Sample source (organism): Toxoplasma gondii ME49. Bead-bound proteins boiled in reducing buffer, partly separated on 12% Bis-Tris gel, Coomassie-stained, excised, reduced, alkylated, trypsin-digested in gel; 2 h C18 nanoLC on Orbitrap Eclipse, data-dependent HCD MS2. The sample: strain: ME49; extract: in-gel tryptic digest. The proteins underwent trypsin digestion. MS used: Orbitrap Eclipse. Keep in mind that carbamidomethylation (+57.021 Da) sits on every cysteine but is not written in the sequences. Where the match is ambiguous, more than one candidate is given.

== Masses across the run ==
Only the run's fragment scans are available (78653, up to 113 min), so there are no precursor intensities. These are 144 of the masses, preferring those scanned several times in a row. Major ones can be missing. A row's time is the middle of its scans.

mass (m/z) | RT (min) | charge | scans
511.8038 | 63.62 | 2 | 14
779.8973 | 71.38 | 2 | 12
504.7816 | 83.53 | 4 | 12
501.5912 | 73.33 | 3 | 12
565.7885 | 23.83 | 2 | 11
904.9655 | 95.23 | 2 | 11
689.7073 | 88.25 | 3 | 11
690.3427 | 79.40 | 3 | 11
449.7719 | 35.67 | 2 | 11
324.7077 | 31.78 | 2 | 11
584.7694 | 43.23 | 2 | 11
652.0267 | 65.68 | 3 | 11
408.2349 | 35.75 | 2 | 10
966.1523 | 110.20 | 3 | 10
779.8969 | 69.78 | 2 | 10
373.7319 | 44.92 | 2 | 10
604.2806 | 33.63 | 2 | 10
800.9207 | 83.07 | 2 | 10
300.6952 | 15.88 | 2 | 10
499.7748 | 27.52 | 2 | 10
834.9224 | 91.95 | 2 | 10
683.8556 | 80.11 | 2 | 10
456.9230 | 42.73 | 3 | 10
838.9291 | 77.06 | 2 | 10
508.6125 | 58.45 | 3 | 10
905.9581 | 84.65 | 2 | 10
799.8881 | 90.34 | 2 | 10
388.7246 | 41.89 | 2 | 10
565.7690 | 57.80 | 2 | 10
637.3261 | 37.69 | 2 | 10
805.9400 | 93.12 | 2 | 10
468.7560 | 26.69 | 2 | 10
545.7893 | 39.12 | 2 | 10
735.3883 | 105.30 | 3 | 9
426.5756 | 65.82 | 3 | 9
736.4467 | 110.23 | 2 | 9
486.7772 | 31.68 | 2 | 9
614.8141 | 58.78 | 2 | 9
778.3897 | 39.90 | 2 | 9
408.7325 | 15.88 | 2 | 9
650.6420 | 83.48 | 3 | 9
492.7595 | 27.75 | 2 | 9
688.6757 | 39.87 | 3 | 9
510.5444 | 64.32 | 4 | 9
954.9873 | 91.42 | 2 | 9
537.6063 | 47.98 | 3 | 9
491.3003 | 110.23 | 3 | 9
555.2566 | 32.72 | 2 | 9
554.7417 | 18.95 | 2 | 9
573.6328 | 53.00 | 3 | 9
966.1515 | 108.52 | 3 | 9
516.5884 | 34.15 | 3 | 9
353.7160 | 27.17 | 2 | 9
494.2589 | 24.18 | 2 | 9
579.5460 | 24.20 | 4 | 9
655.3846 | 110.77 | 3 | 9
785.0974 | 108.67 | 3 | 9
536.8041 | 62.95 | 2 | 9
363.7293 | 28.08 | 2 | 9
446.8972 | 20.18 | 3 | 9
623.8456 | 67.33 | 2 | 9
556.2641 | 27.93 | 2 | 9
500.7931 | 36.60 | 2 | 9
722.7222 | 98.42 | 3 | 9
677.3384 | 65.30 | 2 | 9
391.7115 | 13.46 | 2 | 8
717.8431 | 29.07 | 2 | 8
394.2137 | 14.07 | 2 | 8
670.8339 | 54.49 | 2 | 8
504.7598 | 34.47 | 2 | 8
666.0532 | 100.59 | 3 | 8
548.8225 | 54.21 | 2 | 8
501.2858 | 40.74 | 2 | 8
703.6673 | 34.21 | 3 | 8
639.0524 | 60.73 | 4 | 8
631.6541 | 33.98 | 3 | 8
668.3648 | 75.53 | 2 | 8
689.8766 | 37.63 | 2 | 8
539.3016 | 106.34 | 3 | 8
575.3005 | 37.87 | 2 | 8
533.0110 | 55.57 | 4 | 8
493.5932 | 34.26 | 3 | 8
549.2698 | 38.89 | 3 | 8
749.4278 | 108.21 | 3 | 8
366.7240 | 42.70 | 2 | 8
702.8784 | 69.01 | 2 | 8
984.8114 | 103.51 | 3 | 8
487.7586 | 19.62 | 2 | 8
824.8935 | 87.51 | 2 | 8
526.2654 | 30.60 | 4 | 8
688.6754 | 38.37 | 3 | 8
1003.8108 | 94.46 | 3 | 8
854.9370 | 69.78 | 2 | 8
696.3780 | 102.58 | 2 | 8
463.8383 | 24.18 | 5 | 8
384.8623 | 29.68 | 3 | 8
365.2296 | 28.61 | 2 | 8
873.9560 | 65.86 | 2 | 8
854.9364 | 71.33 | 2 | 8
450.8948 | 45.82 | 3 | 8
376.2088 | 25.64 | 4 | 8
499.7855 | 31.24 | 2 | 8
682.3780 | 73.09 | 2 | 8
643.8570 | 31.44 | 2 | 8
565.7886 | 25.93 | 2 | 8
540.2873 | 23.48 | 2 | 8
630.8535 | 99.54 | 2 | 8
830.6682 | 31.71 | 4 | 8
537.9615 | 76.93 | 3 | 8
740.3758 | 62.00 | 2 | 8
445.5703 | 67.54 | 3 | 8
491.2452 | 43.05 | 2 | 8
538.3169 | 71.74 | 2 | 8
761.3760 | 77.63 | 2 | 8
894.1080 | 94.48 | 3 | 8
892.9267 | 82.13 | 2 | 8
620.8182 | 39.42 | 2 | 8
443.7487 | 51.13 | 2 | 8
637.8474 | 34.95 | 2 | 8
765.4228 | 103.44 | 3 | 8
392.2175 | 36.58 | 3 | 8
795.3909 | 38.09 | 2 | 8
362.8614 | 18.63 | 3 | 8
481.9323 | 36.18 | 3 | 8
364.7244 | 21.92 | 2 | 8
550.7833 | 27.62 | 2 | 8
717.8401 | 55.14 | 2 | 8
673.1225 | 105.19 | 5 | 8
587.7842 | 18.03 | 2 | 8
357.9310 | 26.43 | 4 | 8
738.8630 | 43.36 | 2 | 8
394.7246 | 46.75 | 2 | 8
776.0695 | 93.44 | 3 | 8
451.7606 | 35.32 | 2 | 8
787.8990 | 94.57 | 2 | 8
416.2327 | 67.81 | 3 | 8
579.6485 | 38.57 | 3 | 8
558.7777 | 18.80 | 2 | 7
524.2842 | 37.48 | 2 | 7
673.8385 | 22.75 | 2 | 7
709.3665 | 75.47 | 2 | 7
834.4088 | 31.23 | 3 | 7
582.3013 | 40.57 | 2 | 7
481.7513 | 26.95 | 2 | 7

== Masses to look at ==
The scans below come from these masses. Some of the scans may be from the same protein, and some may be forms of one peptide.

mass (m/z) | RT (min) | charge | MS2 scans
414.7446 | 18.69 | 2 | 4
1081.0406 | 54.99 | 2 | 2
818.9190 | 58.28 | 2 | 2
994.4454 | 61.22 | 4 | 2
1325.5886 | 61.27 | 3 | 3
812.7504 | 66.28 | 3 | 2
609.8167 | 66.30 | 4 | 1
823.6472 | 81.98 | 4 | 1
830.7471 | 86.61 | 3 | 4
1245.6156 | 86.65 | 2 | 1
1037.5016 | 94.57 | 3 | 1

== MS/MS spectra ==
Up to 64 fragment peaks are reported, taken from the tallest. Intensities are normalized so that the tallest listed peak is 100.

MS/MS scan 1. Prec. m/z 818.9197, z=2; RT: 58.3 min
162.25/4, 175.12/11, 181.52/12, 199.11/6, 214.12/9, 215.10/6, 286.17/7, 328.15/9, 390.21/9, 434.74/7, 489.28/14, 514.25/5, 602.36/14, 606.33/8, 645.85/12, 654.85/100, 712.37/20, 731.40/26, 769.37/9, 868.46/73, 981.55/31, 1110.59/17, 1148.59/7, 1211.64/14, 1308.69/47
Call: GGVDPTEIHEIVQSR (confident, 99%)
From: Rhoptry neck protein RON5 (RON5, S8ERS3)
Interpreted peaks:
- y1 +R, 175.12
- y3 +QS, 390.21
- y4 +V, 489.28
- y5 +I, 602.36
- y6 +E, 731.40
- y7 +H, 868.46
- y7++, 434.74
- y8 +I, 981.55
- y9 +E, 1110.59
- y10 +T, 1211.64
- y10++, 606.33
- y11 +P, 1308.69
- y11++, 654.85
- y12++ +D, 712.37
- b3 +GGV, 214.12
- b8, 769.37
- y11-H2O++, 645.85
- internal-PT, 199.11
- internal-VD, 215.10
- internal-PTE, 328.15

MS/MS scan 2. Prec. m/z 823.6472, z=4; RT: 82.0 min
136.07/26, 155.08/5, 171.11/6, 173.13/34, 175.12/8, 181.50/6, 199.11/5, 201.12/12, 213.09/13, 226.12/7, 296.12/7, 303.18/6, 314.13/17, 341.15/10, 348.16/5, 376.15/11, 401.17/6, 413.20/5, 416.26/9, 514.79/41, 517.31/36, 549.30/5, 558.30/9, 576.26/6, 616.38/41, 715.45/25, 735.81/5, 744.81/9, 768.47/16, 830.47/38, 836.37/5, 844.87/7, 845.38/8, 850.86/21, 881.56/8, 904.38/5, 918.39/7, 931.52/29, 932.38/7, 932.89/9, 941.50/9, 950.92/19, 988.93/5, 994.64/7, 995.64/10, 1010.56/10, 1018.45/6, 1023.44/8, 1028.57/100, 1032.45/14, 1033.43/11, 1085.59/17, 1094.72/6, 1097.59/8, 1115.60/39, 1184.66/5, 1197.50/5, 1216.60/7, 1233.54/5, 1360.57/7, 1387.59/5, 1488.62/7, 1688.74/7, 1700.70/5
Call: TVGPADYDEERPEQTPDYLSPTDVVTLQR (confident, 99%)
From: Rhoptry neck protein RON5 (RON5, S8ERS3)
Interpreted peaks:
- y1 +R, 175.12
- y2 +Q, 303.18
- y3 +L, 416.26
- y4 +T, 517.31
- y5 +V, 616.38
- y6 +V, 715.45
- y7 +D, 830.47
- y8 +T, 931.52
- y9 +P, 1028.57
- y9++, 514.79
- y10 +S, 1115.60
- y10++, 558.30
- b2 +TV, 201.12
- b11, 1233.54
- b15, 1688.74
- b15++, 844.87
- b17++ +PD, 950.92
- b18++ +Y, 1032.45
- y9-H2O, 1010.56
- y10-H2O, 1097.59
- y10-H2O++, 549.30
- b15-NH3++, 836.37
- b18-H2O++, 1023.44
- a2, 173.13
- internal-GP, 155.08
- internal-TP-CO, 171.11
- internal-TP, 199.11
- internal-PD, 213.09
- internal-GPA, 226.12
- internal-TPD-H2O, 296.12
- internal-TPD, 314.13
- internal-GPAD, 341.15
- internal-PDY, 376.15
- internal-SPTD, 401.17
- internal-PTDV, 413.20
- internal-PDYLS, 576.26
- imm. Y, 136.07
- b15++ M+1, 845.38

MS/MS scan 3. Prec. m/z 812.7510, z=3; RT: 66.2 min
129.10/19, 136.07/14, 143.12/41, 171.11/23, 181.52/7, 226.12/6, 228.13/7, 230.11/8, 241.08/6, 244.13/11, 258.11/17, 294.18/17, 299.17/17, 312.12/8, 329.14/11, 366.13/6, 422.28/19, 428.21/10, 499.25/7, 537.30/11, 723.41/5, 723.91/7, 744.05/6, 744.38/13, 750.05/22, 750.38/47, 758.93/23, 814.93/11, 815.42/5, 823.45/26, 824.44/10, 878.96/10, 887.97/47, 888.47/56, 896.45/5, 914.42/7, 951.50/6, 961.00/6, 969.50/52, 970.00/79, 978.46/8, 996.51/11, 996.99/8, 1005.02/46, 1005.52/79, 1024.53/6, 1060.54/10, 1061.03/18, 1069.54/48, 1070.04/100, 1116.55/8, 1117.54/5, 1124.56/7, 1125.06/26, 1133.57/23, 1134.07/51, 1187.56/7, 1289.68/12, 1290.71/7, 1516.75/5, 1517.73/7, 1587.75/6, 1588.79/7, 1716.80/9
Call: AVQEAYEEARPLQEATIDKFK (confident, 99%)
From: Rhoptry neck protein RON5 (RON5, S8ERS3)
Interpreted peaks:
- y2 +FK, 294.18
- y3 +K, 422.28
- y4 +D, 537.30
- y8, 951.50
- y12++, 723.41
- y13++ +A, 758.93
- y14++ +E, 823.45
- y15++ +E, 887.97
- y16++ +Y, 969.50
- y17++ +A, 1005.02
- y18++ +E, 1069.54
- y19++ +Q, 1133.57
- b2 +AV, 171.11
- b3 +Q, 299.17
- b4 +E, 428.21
- b5 +A, 499.25
- y1-H2O, 129.10
- y14-NH3++, 814.93
- y15-H2O++, 878.96
- y16-NH3++, 961.00
- y17-NH3++, 996.51
- y18-H2O++, 1060.54
- y18-NH3++, 1061.03
- y19-H2O++, 1124.56
- y19-NH3++, 1125.06
- a2, 143.12
- internal-VQ, 228.13
- internal-QE-CO, 230.11
- internal-DK, 244.13
- internal-QE, 258.11
- internal-QEA, 329.14
- imm. Y, 136.07
- y12++ M+1, 723.91
- y15++ M+1, 888.47
- y16++ M+1, 970.00
- y17++ M+1, 1005.52
- y18++ M+1, 1070.04
- y19++ M+1, 1134.07

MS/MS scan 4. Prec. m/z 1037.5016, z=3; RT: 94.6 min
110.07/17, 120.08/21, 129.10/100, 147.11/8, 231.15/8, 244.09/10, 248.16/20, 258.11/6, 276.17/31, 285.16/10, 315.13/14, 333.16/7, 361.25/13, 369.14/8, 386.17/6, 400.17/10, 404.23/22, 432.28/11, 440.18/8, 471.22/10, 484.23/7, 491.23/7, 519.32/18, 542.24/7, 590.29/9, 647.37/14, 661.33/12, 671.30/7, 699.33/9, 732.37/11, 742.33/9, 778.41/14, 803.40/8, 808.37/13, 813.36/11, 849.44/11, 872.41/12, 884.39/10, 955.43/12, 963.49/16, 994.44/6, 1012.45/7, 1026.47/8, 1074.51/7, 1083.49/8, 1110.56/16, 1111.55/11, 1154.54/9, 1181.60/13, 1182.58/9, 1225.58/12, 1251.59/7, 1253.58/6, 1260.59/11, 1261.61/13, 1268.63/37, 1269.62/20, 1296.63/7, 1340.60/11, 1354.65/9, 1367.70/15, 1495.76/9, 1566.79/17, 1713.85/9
Call: FKQDAAAAAEAADHFAQVSAFNAMQSALTK (confident, 99%)
From: Rhoptry neck protein RON5 (RON5, S8ERS3)
Interpreted peaks:
- y1 +K, 147.11
- y2 +T, 248.16
- y3 +L, 361.25
- y4 +A, 432.28
- y5 +S, 519.32
- y6 +Q, 647.37
- y7 +M, 778.41
- y8 +A, 849.44
- y9 +N, 963.49
- y10 +F, 1110.56
- y11 +A, 1181.60
- y12 +S, 1268.63
- y13 +V, 1367.70
- y14 +Q, 1495.76
- y15 +A, 1566.79
- y16 +F, 1713.85
- y22++, 1154.54
- y24++ +AA, 1225.58
- b2 +FK, 276.17
- b3 +Q, 404.23
- b5 +DA, 590.29
- b6 +A, 661.33
- b7 +A, 732.37
- b8 +A, 803.40
- b11 +AEA, 1074.51
- b13 +AD, 1260.59
- b14++ +H, 699.33
- b16++ +FA, 808.37
- b17++ +Q, 872.41
- y1-H2O, 129.10
- y12-NH3, 1251.59
- internal-QD, 244.09
- internal-DAA, 258.11
- internal-AAAA, 285.16
- internal-QDA, 315.13
- internal-AFN, 333.16
- internal-QDAA, 386.17
- internal-HFAQ, 484.23
- imm. H, 110.07
- imm. F, 120.08

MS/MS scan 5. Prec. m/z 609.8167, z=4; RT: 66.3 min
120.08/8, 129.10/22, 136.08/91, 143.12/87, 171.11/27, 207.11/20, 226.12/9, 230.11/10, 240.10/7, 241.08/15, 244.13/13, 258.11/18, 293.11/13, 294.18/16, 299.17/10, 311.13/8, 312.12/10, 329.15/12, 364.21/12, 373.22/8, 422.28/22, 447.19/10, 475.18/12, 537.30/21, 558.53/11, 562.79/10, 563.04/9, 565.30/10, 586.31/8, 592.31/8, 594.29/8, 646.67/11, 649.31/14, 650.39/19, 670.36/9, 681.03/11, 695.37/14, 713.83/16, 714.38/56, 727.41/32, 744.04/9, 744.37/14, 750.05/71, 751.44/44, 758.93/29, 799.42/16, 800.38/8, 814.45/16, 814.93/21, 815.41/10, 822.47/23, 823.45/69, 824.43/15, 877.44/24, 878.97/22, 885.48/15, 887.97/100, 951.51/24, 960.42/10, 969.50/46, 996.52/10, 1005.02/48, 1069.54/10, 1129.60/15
Same neutral mass as scan 3, in a different charge state and at about the same time. The peaks in common include that scan's y4, y8, y13++, y14++, y15++, y16++, y17++ and y18++.
Call: AVQEAYEEARPLQEATIDKFK (confident, 99%)
From: Rhoptry neck protein RON5 (RON5, S8ERS3)
Interpreted peaks:
- y2 +FK, 294.18
- y3 +K, 422.28
- y4 +D, 537.30
- y5 +I, 650.39
- y6 +T, 751.44
- y7 +A, 822.47
- y8 +E, 951.51
- y13++, 758.93
- y14++ +E, 823.45
- y15++ +E, 887.97
- y15+++, 592.31
- y16++ +Y, 969.50
- y16+++, 646.67
- y17++ +A, 1005.02
- y17+++, 670.36
- y18++ +E, 1069.54
- b2 +AV, 171.11
- b3 +Q, 299.17
- y1-H2O, 129.10
- y14-H2O++, 814.45
- y14-NH3++, 814.93
- y15-H2O++, 878.97
- y17-NH3++, 996.52
- a2, 143.12
- internal-QE-CO, 230.11
- internal-QE-H2O, 240.10
- internal-DK, 244.13
- internal-QE, 258.11
- internal-YE, 293.11
- internal-QEA-H2O, 311.13
- internal-QEA, 329.15
- imm. F, 120.08
- imm. Y, 136.08
Further peaks fit a co-eluting peptide: LREISDYQLEADKLNQPFGTPEKPTR/5 at m/z 609.92, with y3 373.22, b6 714.38, y6 727.41, b7 877.44, y8 885.48, y10 1129.60

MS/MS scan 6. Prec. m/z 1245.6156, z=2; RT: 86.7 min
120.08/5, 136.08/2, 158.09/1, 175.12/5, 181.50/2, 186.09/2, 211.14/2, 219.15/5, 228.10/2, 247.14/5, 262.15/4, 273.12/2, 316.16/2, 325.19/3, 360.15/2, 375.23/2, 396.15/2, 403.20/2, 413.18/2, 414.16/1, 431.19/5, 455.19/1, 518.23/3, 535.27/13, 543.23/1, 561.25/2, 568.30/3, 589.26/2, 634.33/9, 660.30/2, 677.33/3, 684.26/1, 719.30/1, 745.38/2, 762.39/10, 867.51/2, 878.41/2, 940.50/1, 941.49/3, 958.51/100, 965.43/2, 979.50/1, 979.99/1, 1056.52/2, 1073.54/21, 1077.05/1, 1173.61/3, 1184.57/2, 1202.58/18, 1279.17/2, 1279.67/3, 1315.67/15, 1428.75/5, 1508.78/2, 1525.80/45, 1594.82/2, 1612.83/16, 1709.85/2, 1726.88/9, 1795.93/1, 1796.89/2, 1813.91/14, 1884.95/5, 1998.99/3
Call: FVSSANASNSPLLEDPVQVCLSR (confident, 99%)
From: Rhoptry neck protein RON5 (RON5, S8ERS3)
Interpreted peaks:
- y1 +R, 175.12
- y2 +S, 262.15
- y3 +L, 375.23
- y4 +C, 535.27
- y5 +V, 634.33
- y6 +Q, 762.39
- y8 +PV, 958.51
- y9 +D, 1073.54
- y10 +E, 1202.58
- y11 +L, 1315.67
- y12 +L, 1428.75
- y13 +P, 1525.80
- y14 +S, 1612.83
- y15 +N, 1726.88
- y16 +S, 1813.91
- y17 +A, 1884.95
- y18 +N, 1998.99
- b2 +FV, 247.14
- b7, 677.33
- b9 +SN, 878.41
- b10 +S, 965.43
- y1-NH3, 158.09
- y4-NH3, 518.23
- y8-H2O, 940.50
- y8-NH3, 941.49
- y9-NH3, 1056.52
- y10-H2O, 1184.57
- y13-NH3, 1508.78
- y14-H2O, 1594.82
- y15-NH3, 1709.85
- y16-NH3, 1796.89
- b3-H2O, 316.16
- b6-NH3, 589.26
- b7-NH3, 660.30
- a2, 219.15
- internal-AN, 186.09
- internal-PL, 211.14
- internal-SAN, 273.12
- internal-PVQ, 325.19
- internal-SSAN, 360.15
- internal-PLLED, 568.30
- imm. F, 120.08

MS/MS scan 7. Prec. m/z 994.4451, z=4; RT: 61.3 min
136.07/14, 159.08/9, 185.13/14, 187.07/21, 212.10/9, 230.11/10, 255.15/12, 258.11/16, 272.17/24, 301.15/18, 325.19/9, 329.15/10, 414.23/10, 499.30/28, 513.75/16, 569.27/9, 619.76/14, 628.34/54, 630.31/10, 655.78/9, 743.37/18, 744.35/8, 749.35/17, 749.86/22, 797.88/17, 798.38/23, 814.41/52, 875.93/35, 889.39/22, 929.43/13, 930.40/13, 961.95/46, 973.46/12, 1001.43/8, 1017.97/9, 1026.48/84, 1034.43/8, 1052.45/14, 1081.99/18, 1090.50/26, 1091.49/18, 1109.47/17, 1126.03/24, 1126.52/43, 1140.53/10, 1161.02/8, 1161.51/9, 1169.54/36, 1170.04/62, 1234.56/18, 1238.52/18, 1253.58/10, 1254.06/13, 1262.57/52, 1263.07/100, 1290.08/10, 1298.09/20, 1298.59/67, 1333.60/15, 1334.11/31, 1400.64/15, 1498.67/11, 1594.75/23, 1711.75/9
Call: IASAATDSGDYGEAAAGESAQEGDRPPPYNPDADEAGVPR (confident, 99%)
From: Rhoptry neck protein RON5 (RON5, S8ERS3)
Interpreted peaks:
- y2 +PR, 272.17
- y5 +AGV, 499.30
- y6 +E, 628.34
- y7 +D, 743.37
- y8 +A, 814.41
- y9 +D, 929.43
- y10 +P, 1026.48
- y10++, 513.75
- y11 +N, 1140.53
- y13 +PY, 1400.64
- y14++ +P, 749.35
- y15 +P, 1594.75
- y15++, 797.88
- y16++ +R, 875.93
- y18++ +GD, 961.95
- y20++ +QE, 1090.50
- y21++ +A, 1126.03
- y22++ +S, 1169.54
- y24++ +GE, 1262.57
- y25++ +A, 1298.09
- y26++ +A, 1333.60
- b2 +IA, 185.13
- b5 +SAA, 414.23
- b7 +TD, 630.31
- b10 +SGD, 889.39
- b11 +Y, 1052.45
- b12 +G, 1109.47
- b13 +E, 1238.52
- y2-NH3, 255.15
- y19-NH3++, 1017.97
- y20-NH3++, 1081.99
- y22-NH3++, 1161.02
- y24-H2O++, 1253.58
- y24-NH3++, 1254.06
- b4-H2O, 325.19
- b11-H2O, 1034.43
- internal-AS, 159.08
- internal-GE, 187.07
- internal-NP, 212.10
- internal-ASA, 230.11
- internal-QE, 258.11
- internal-ASAA, 301.15
- internal-PPPYN, 569.27
- imm. Y, 136.07
- y14++ M+1, 749.86
- y15++ M+1, 798.38
- y21++ M+1, 1126.52
- y22++ M+1, 1170.04
- y24++ M+1, 1263.07
- y26++ M+1, 1334.11

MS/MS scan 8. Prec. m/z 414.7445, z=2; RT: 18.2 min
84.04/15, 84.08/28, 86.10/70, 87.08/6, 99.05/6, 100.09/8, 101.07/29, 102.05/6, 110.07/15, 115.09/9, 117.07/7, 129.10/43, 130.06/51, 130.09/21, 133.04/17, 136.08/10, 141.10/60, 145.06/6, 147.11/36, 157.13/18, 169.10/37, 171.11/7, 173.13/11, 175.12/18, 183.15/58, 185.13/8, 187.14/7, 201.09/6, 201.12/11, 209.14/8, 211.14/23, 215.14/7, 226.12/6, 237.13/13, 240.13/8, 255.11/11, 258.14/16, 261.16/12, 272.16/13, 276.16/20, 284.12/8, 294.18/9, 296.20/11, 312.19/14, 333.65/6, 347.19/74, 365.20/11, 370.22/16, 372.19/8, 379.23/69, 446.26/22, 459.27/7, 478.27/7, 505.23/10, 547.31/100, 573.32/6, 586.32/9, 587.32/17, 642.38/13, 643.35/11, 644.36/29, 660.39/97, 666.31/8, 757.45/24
Call: APLTVAEK (confident, 99%)
From: Rhoptry neck protein RON5 (RON5, S8ERS3)
Interpreted peaks:
- y1 +K, 147.11
- y2 +E, 276.16
- y3 +A, 347.19
- y4 +V, 446.26
- y5 +T, 547.31
- y6 +L, 660.39
- y7 +P, 757.45
- y7++, 379.23
- b2 +AP, 169.10
- y1-H2O, 129.10
- y1-NH3, 130.09
- y2-H2O, 258.14
- y6-H2O, 642.38
- y7-H2O++, 370.22
- a2, 141.10
- internal-VA, 171.11
- internal-TV-CO, 173.13
- internal-PL-CO, 183.15
- internal-LT-CO, 187.14
- internal-AE, 201.09
- internal-TV, 201.12
- internal-PL, 211.14
- internal-LT, 215.14
- internal-TVA, 272.16
- internal-PLT-H2O, 294.18
- internal-PLT, 312.19
- imm. E-H2O, 84.04
- imm. K-NH3, 84.08
- imm. L/I, 86.10
- imm. E, 102.05

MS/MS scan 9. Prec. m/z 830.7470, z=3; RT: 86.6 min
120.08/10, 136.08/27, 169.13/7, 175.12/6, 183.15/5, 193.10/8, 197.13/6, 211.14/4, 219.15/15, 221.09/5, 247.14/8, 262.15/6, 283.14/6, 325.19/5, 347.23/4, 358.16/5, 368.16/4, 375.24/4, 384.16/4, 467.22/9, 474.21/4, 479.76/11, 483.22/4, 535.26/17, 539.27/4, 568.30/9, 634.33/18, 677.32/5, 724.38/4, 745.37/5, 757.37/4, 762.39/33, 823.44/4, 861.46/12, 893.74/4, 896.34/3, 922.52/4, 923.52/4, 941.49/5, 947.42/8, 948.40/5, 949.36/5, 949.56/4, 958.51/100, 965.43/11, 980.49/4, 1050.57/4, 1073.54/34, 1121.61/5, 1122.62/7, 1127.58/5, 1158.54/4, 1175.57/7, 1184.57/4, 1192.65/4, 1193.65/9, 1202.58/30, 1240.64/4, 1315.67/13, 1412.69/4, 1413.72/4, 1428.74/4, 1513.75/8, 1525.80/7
Same neutral mass as scan 6, at another charge and at about the same time. Recurring here: that scan's y5, y6, y8, y9, y10, y11, y12 and y13.
Call: FVSSANASNSPLLEDPVQVCLSR (confident, 99%)
From: Rhoptry neck protein RON5 (RON5, S8ERS3)
Interpreted peaks:
- y1 +R, 175.12
- y2 +S, 262.15
- y3 +L, 375.24
- y4 +C, 535.26
- y5 +V, 634.33
- y6 +Q, 762.39
- y7 +V, 861.46
- y8 +P, 958.51
- y8++, 479.76
- y9 +D, 1073.54
- y10 +E, 1202.58
- y11 +L, 1315.67
- y12 +L, 1428.74
- y13 +P, 1525.80
- b2 +FV, 247.14
- b7, 677.32
- b10 +SNS, 965.43
- b12 +PL, 1175.57
- y6-NH3, 745.37
- y8-NH3, 941.49
- y10-H2O, 1184.57
- b10-H2O, 947.42
- b10-NH3, 948.40
- b12-NH3, 1158.54
- a2, 219.15
- internal-PV-CO, 169.13
- internal-PL-CO, 183.15
- internal-PV, 197.13
- internal-PL, 211.14
- internal-PVQ, 325.19
- internal-LED, 358.16
- internal-PLLED, 568.30
- imm. F, 120.08

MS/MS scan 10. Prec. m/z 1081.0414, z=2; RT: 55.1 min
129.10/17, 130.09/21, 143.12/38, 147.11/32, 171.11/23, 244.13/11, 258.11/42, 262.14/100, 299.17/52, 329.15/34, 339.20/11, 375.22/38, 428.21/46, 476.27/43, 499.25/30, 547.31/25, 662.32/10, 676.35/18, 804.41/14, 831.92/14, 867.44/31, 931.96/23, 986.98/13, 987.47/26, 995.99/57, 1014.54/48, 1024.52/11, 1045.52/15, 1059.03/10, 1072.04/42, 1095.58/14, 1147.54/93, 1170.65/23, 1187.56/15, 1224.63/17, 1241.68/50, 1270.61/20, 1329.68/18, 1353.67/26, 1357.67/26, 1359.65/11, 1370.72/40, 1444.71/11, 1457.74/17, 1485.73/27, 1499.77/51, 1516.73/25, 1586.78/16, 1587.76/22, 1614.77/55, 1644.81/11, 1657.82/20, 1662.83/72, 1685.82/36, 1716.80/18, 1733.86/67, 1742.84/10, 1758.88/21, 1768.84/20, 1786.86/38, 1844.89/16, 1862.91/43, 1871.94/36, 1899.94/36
Relative to scan 3, the neutral mass is about 275.16 Da lighter. Recurring here: scan 3's b2, b3, b4 and b5. Moved by the same mass, divided by the ion's charge: scan 3's y3 to 147.11 (y1 here), y4 to 262.14 (y2 here), y8 to 676.35 (y6 here), y16++ to 831.92 (y14++ here), y17++ to 867.44 (y15++ here).
Call: AVQEAYEEARPLQEATIDK (confident, 99%)
From: Rhoptry neck protein RON5 (RON5, S8ERS3)
Interpreted peaks:
- y1 +K, 147.11
- y2 +D, 262.14
- y3 +I, 375.22
- y4 +T, 476.27
- y5 +A, 547.31
- y6 +E, 676.35
- y7 +Q, 804.41
- y9 +PL, 1014.54
- y10 +R, 1170.65
- y11 +A, 1241.68
- y12 +E, 1370.72
- y13 +E, 1499.77
- y14 +Y, 1662.83
- y14++, 831.92
- y15 +A, 1733.86
- y15++, 867.44
- y16 +E, 1862.91
- y16++, 931.96
- y17++ +Q, 995.99
- y18++ +V, 1045.52
- b2 +AV, 171.11
- b3 +Q, 299.17
- b4 +E, 428.21
- b5 +A, 499.25
- b6 +Y, 662.32
- b10, 1147.54
- b12 +PL, 1357.67
- b13 +Q, 1485.73
- b14 +E, 1614.77
- b15 +A, 1685.82
- b16 +T, 1786.86
- b17 +I, 1899.94
- y1-H2O, 129.10
- y1-NH3, 130.09
- y2-H2O, 244.13
- y16-H2O, 1844.89
- y17-H2O++, 986.98
- y17-NH3++, 987.47
- b16-H2O, 1768.84
- a2, 143.12
- a12, 1329.68
- a13, 1457.74
- a14, 1586.78
- a15, 1657.82
- a17, 1871.94
- prec-H2O++, 1072.04
- internal-QE, 258.11
- internal-QEA, 329.15
- internal-PLQ, 339.20

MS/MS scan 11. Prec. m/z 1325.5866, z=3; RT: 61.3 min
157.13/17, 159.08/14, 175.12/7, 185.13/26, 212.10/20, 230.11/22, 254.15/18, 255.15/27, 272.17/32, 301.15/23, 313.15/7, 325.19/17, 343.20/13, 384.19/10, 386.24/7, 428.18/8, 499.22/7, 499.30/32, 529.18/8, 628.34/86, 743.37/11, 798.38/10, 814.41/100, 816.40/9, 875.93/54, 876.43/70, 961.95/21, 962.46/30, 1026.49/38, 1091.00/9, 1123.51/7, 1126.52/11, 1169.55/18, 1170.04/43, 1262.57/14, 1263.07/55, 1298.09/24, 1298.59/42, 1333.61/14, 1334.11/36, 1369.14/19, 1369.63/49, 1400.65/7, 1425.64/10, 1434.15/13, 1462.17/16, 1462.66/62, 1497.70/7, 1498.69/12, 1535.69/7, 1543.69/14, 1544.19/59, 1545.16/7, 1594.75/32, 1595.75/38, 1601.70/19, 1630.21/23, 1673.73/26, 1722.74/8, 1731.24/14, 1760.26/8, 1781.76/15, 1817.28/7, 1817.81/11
The same neutral mass as scan 7, at another charge and at about the same time. Shared peaks include that scan's y13, y15, y16++, y18++, y22++, y24++, y25++ and y26++.
Call: IASAATDSGDYGEAAAGESAQEGDRPPPYNPDADEAGVPR (confident, 99%)
From: Rhoptry neck protein RON5 (RON5, S8ERS3)
Interpreted peaks:
- y1 +R, 175.12
- y2 +P, 272.17
- y5 +AGV, 499.30
- y6 +E, 628.34
- y7 +D, 743.37
- y8 +A, 814.41
- y10 +PD, 1026.49
- y13 +PYN, 1400.65
- y14 +P, 1497.70
- y15 +P, 1594.75
- y16++ +R, 875.93
- y18++ +GD, 961.95
- y22++, 1169.55
- y24++ +GE, 1262.57
- y25++ +A, 1298.09
- y26++ +A, 1333.61
- y27++ +A, 1369.14
- y29++ +GE, 1462.17
- y30++ +Y, 1543.69
- b2 +IA, 185.13
- b4 +SA, 343.20
- y2-NH3, 255.15
- y11-NH3, 1123.51
- b3-H2O, 254.15
- b4-H2O, 325.19
- a2, 157.13
- internal-AS, 159.08
- internal-NP, 212.10
- internal-ASA, 230.11
- internal-ASAA, 301.15
- y16++ M+1, 876.43
- y18++ M+1, 962.46
- y22++ M+1, 1170.04
- y25++ M+1, 1298.59
- y26++ M+1, 1334.11
- y27++ M+1, 1369.63
- y14 M+1, 1498.69
- y15 M+1, 1595.75

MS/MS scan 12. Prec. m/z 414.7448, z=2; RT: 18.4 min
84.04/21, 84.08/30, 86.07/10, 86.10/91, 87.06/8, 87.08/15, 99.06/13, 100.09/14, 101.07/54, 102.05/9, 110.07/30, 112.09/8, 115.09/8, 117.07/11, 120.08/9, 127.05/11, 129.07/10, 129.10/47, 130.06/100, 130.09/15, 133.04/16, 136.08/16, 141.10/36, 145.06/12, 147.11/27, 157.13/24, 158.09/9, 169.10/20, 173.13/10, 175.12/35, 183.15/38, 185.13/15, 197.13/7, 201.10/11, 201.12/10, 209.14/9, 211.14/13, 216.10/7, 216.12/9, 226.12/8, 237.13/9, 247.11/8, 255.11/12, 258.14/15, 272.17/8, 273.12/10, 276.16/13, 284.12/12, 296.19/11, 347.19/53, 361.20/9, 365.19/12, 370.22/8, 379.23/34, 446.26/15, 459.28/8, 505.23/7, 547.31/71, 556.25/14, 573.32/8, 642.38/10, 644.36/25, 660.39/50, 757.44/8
Same precursor as scan 8 and at about the same time. Recurring here: that scan's y1, y2, y3, y4, y5, y6, y7 and y7++.
Call: APLTVAEK (confident, 99%)
From: Rhoptry neck protein RON5 (RON5, S8ERS3)
Interpreted peaks:
- y1 +K, 147.11
- y2 +E, 276.16
- y3 +A, 347.19
- y4 +V, 446.26
- y5 +T, 547.31
- y6 +L, 660.39
- y7 +P, 757.44
- y7++, 379.23
- b2 +AP, 169.10
- y1-H2O, 129.10
- y1-NH3, 130.09
- y2-H2O, 258.14
- y6-H2O, 642.38
- y7-H2O++, 370.22
- a2, 141.10
- imm. E-H2O, 84.04
- imm. K-NH3, 84.08
- imm. L/I, 86.10
- imm. E, 102.05

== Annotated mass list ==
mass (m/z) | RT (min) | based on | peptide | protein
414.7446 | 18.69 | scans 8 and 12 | APLTVAEK | RON5
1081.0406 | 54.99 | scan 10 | AVQEAYEEARPLQEATIDK | RON5
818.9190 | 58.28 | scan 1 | GGVDPTEIHEIVQSR | RON5
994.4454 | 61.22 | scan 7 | IASAATDSGDYGEAAAGESAQEGDRPPPYNPDADEAGVPR | RON5
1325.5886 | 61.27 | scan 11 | IASAATDSGDYGEAAAGESAQEGDRPPPYNPDADEAGVPR | RON5
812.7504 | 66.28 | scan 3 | AVQEAYEEARPLQEATIDKFK | RON5
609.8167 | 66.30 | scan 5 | AVQEAYEEARPLQEATIDKFK | RON5
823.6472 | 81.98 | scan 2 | TVGPADYDEERPEQTPDYLSPTDVVTLQR | RON5
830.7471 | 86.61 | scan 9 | FVSSANASNSPLLEDPVQVCLSR | RON5
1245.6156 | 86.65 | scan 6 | FVSSANASNSPLLEDPVQVCLSR | RON5
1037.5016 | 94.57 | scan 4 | FKQDAAAAAEAADHFAQVSAFNAMQSALTK | RON5

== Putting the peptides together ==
- Scans 1, 2, 3, 4, 5, 6, 7, 8, 9, 10, 11 and 12: 8 peptides of Rhoptry neck protein RON5 (RON5, S8ERS3). These scans cover residues 159-225, 257-264 and 339-427 of its 1702 residues.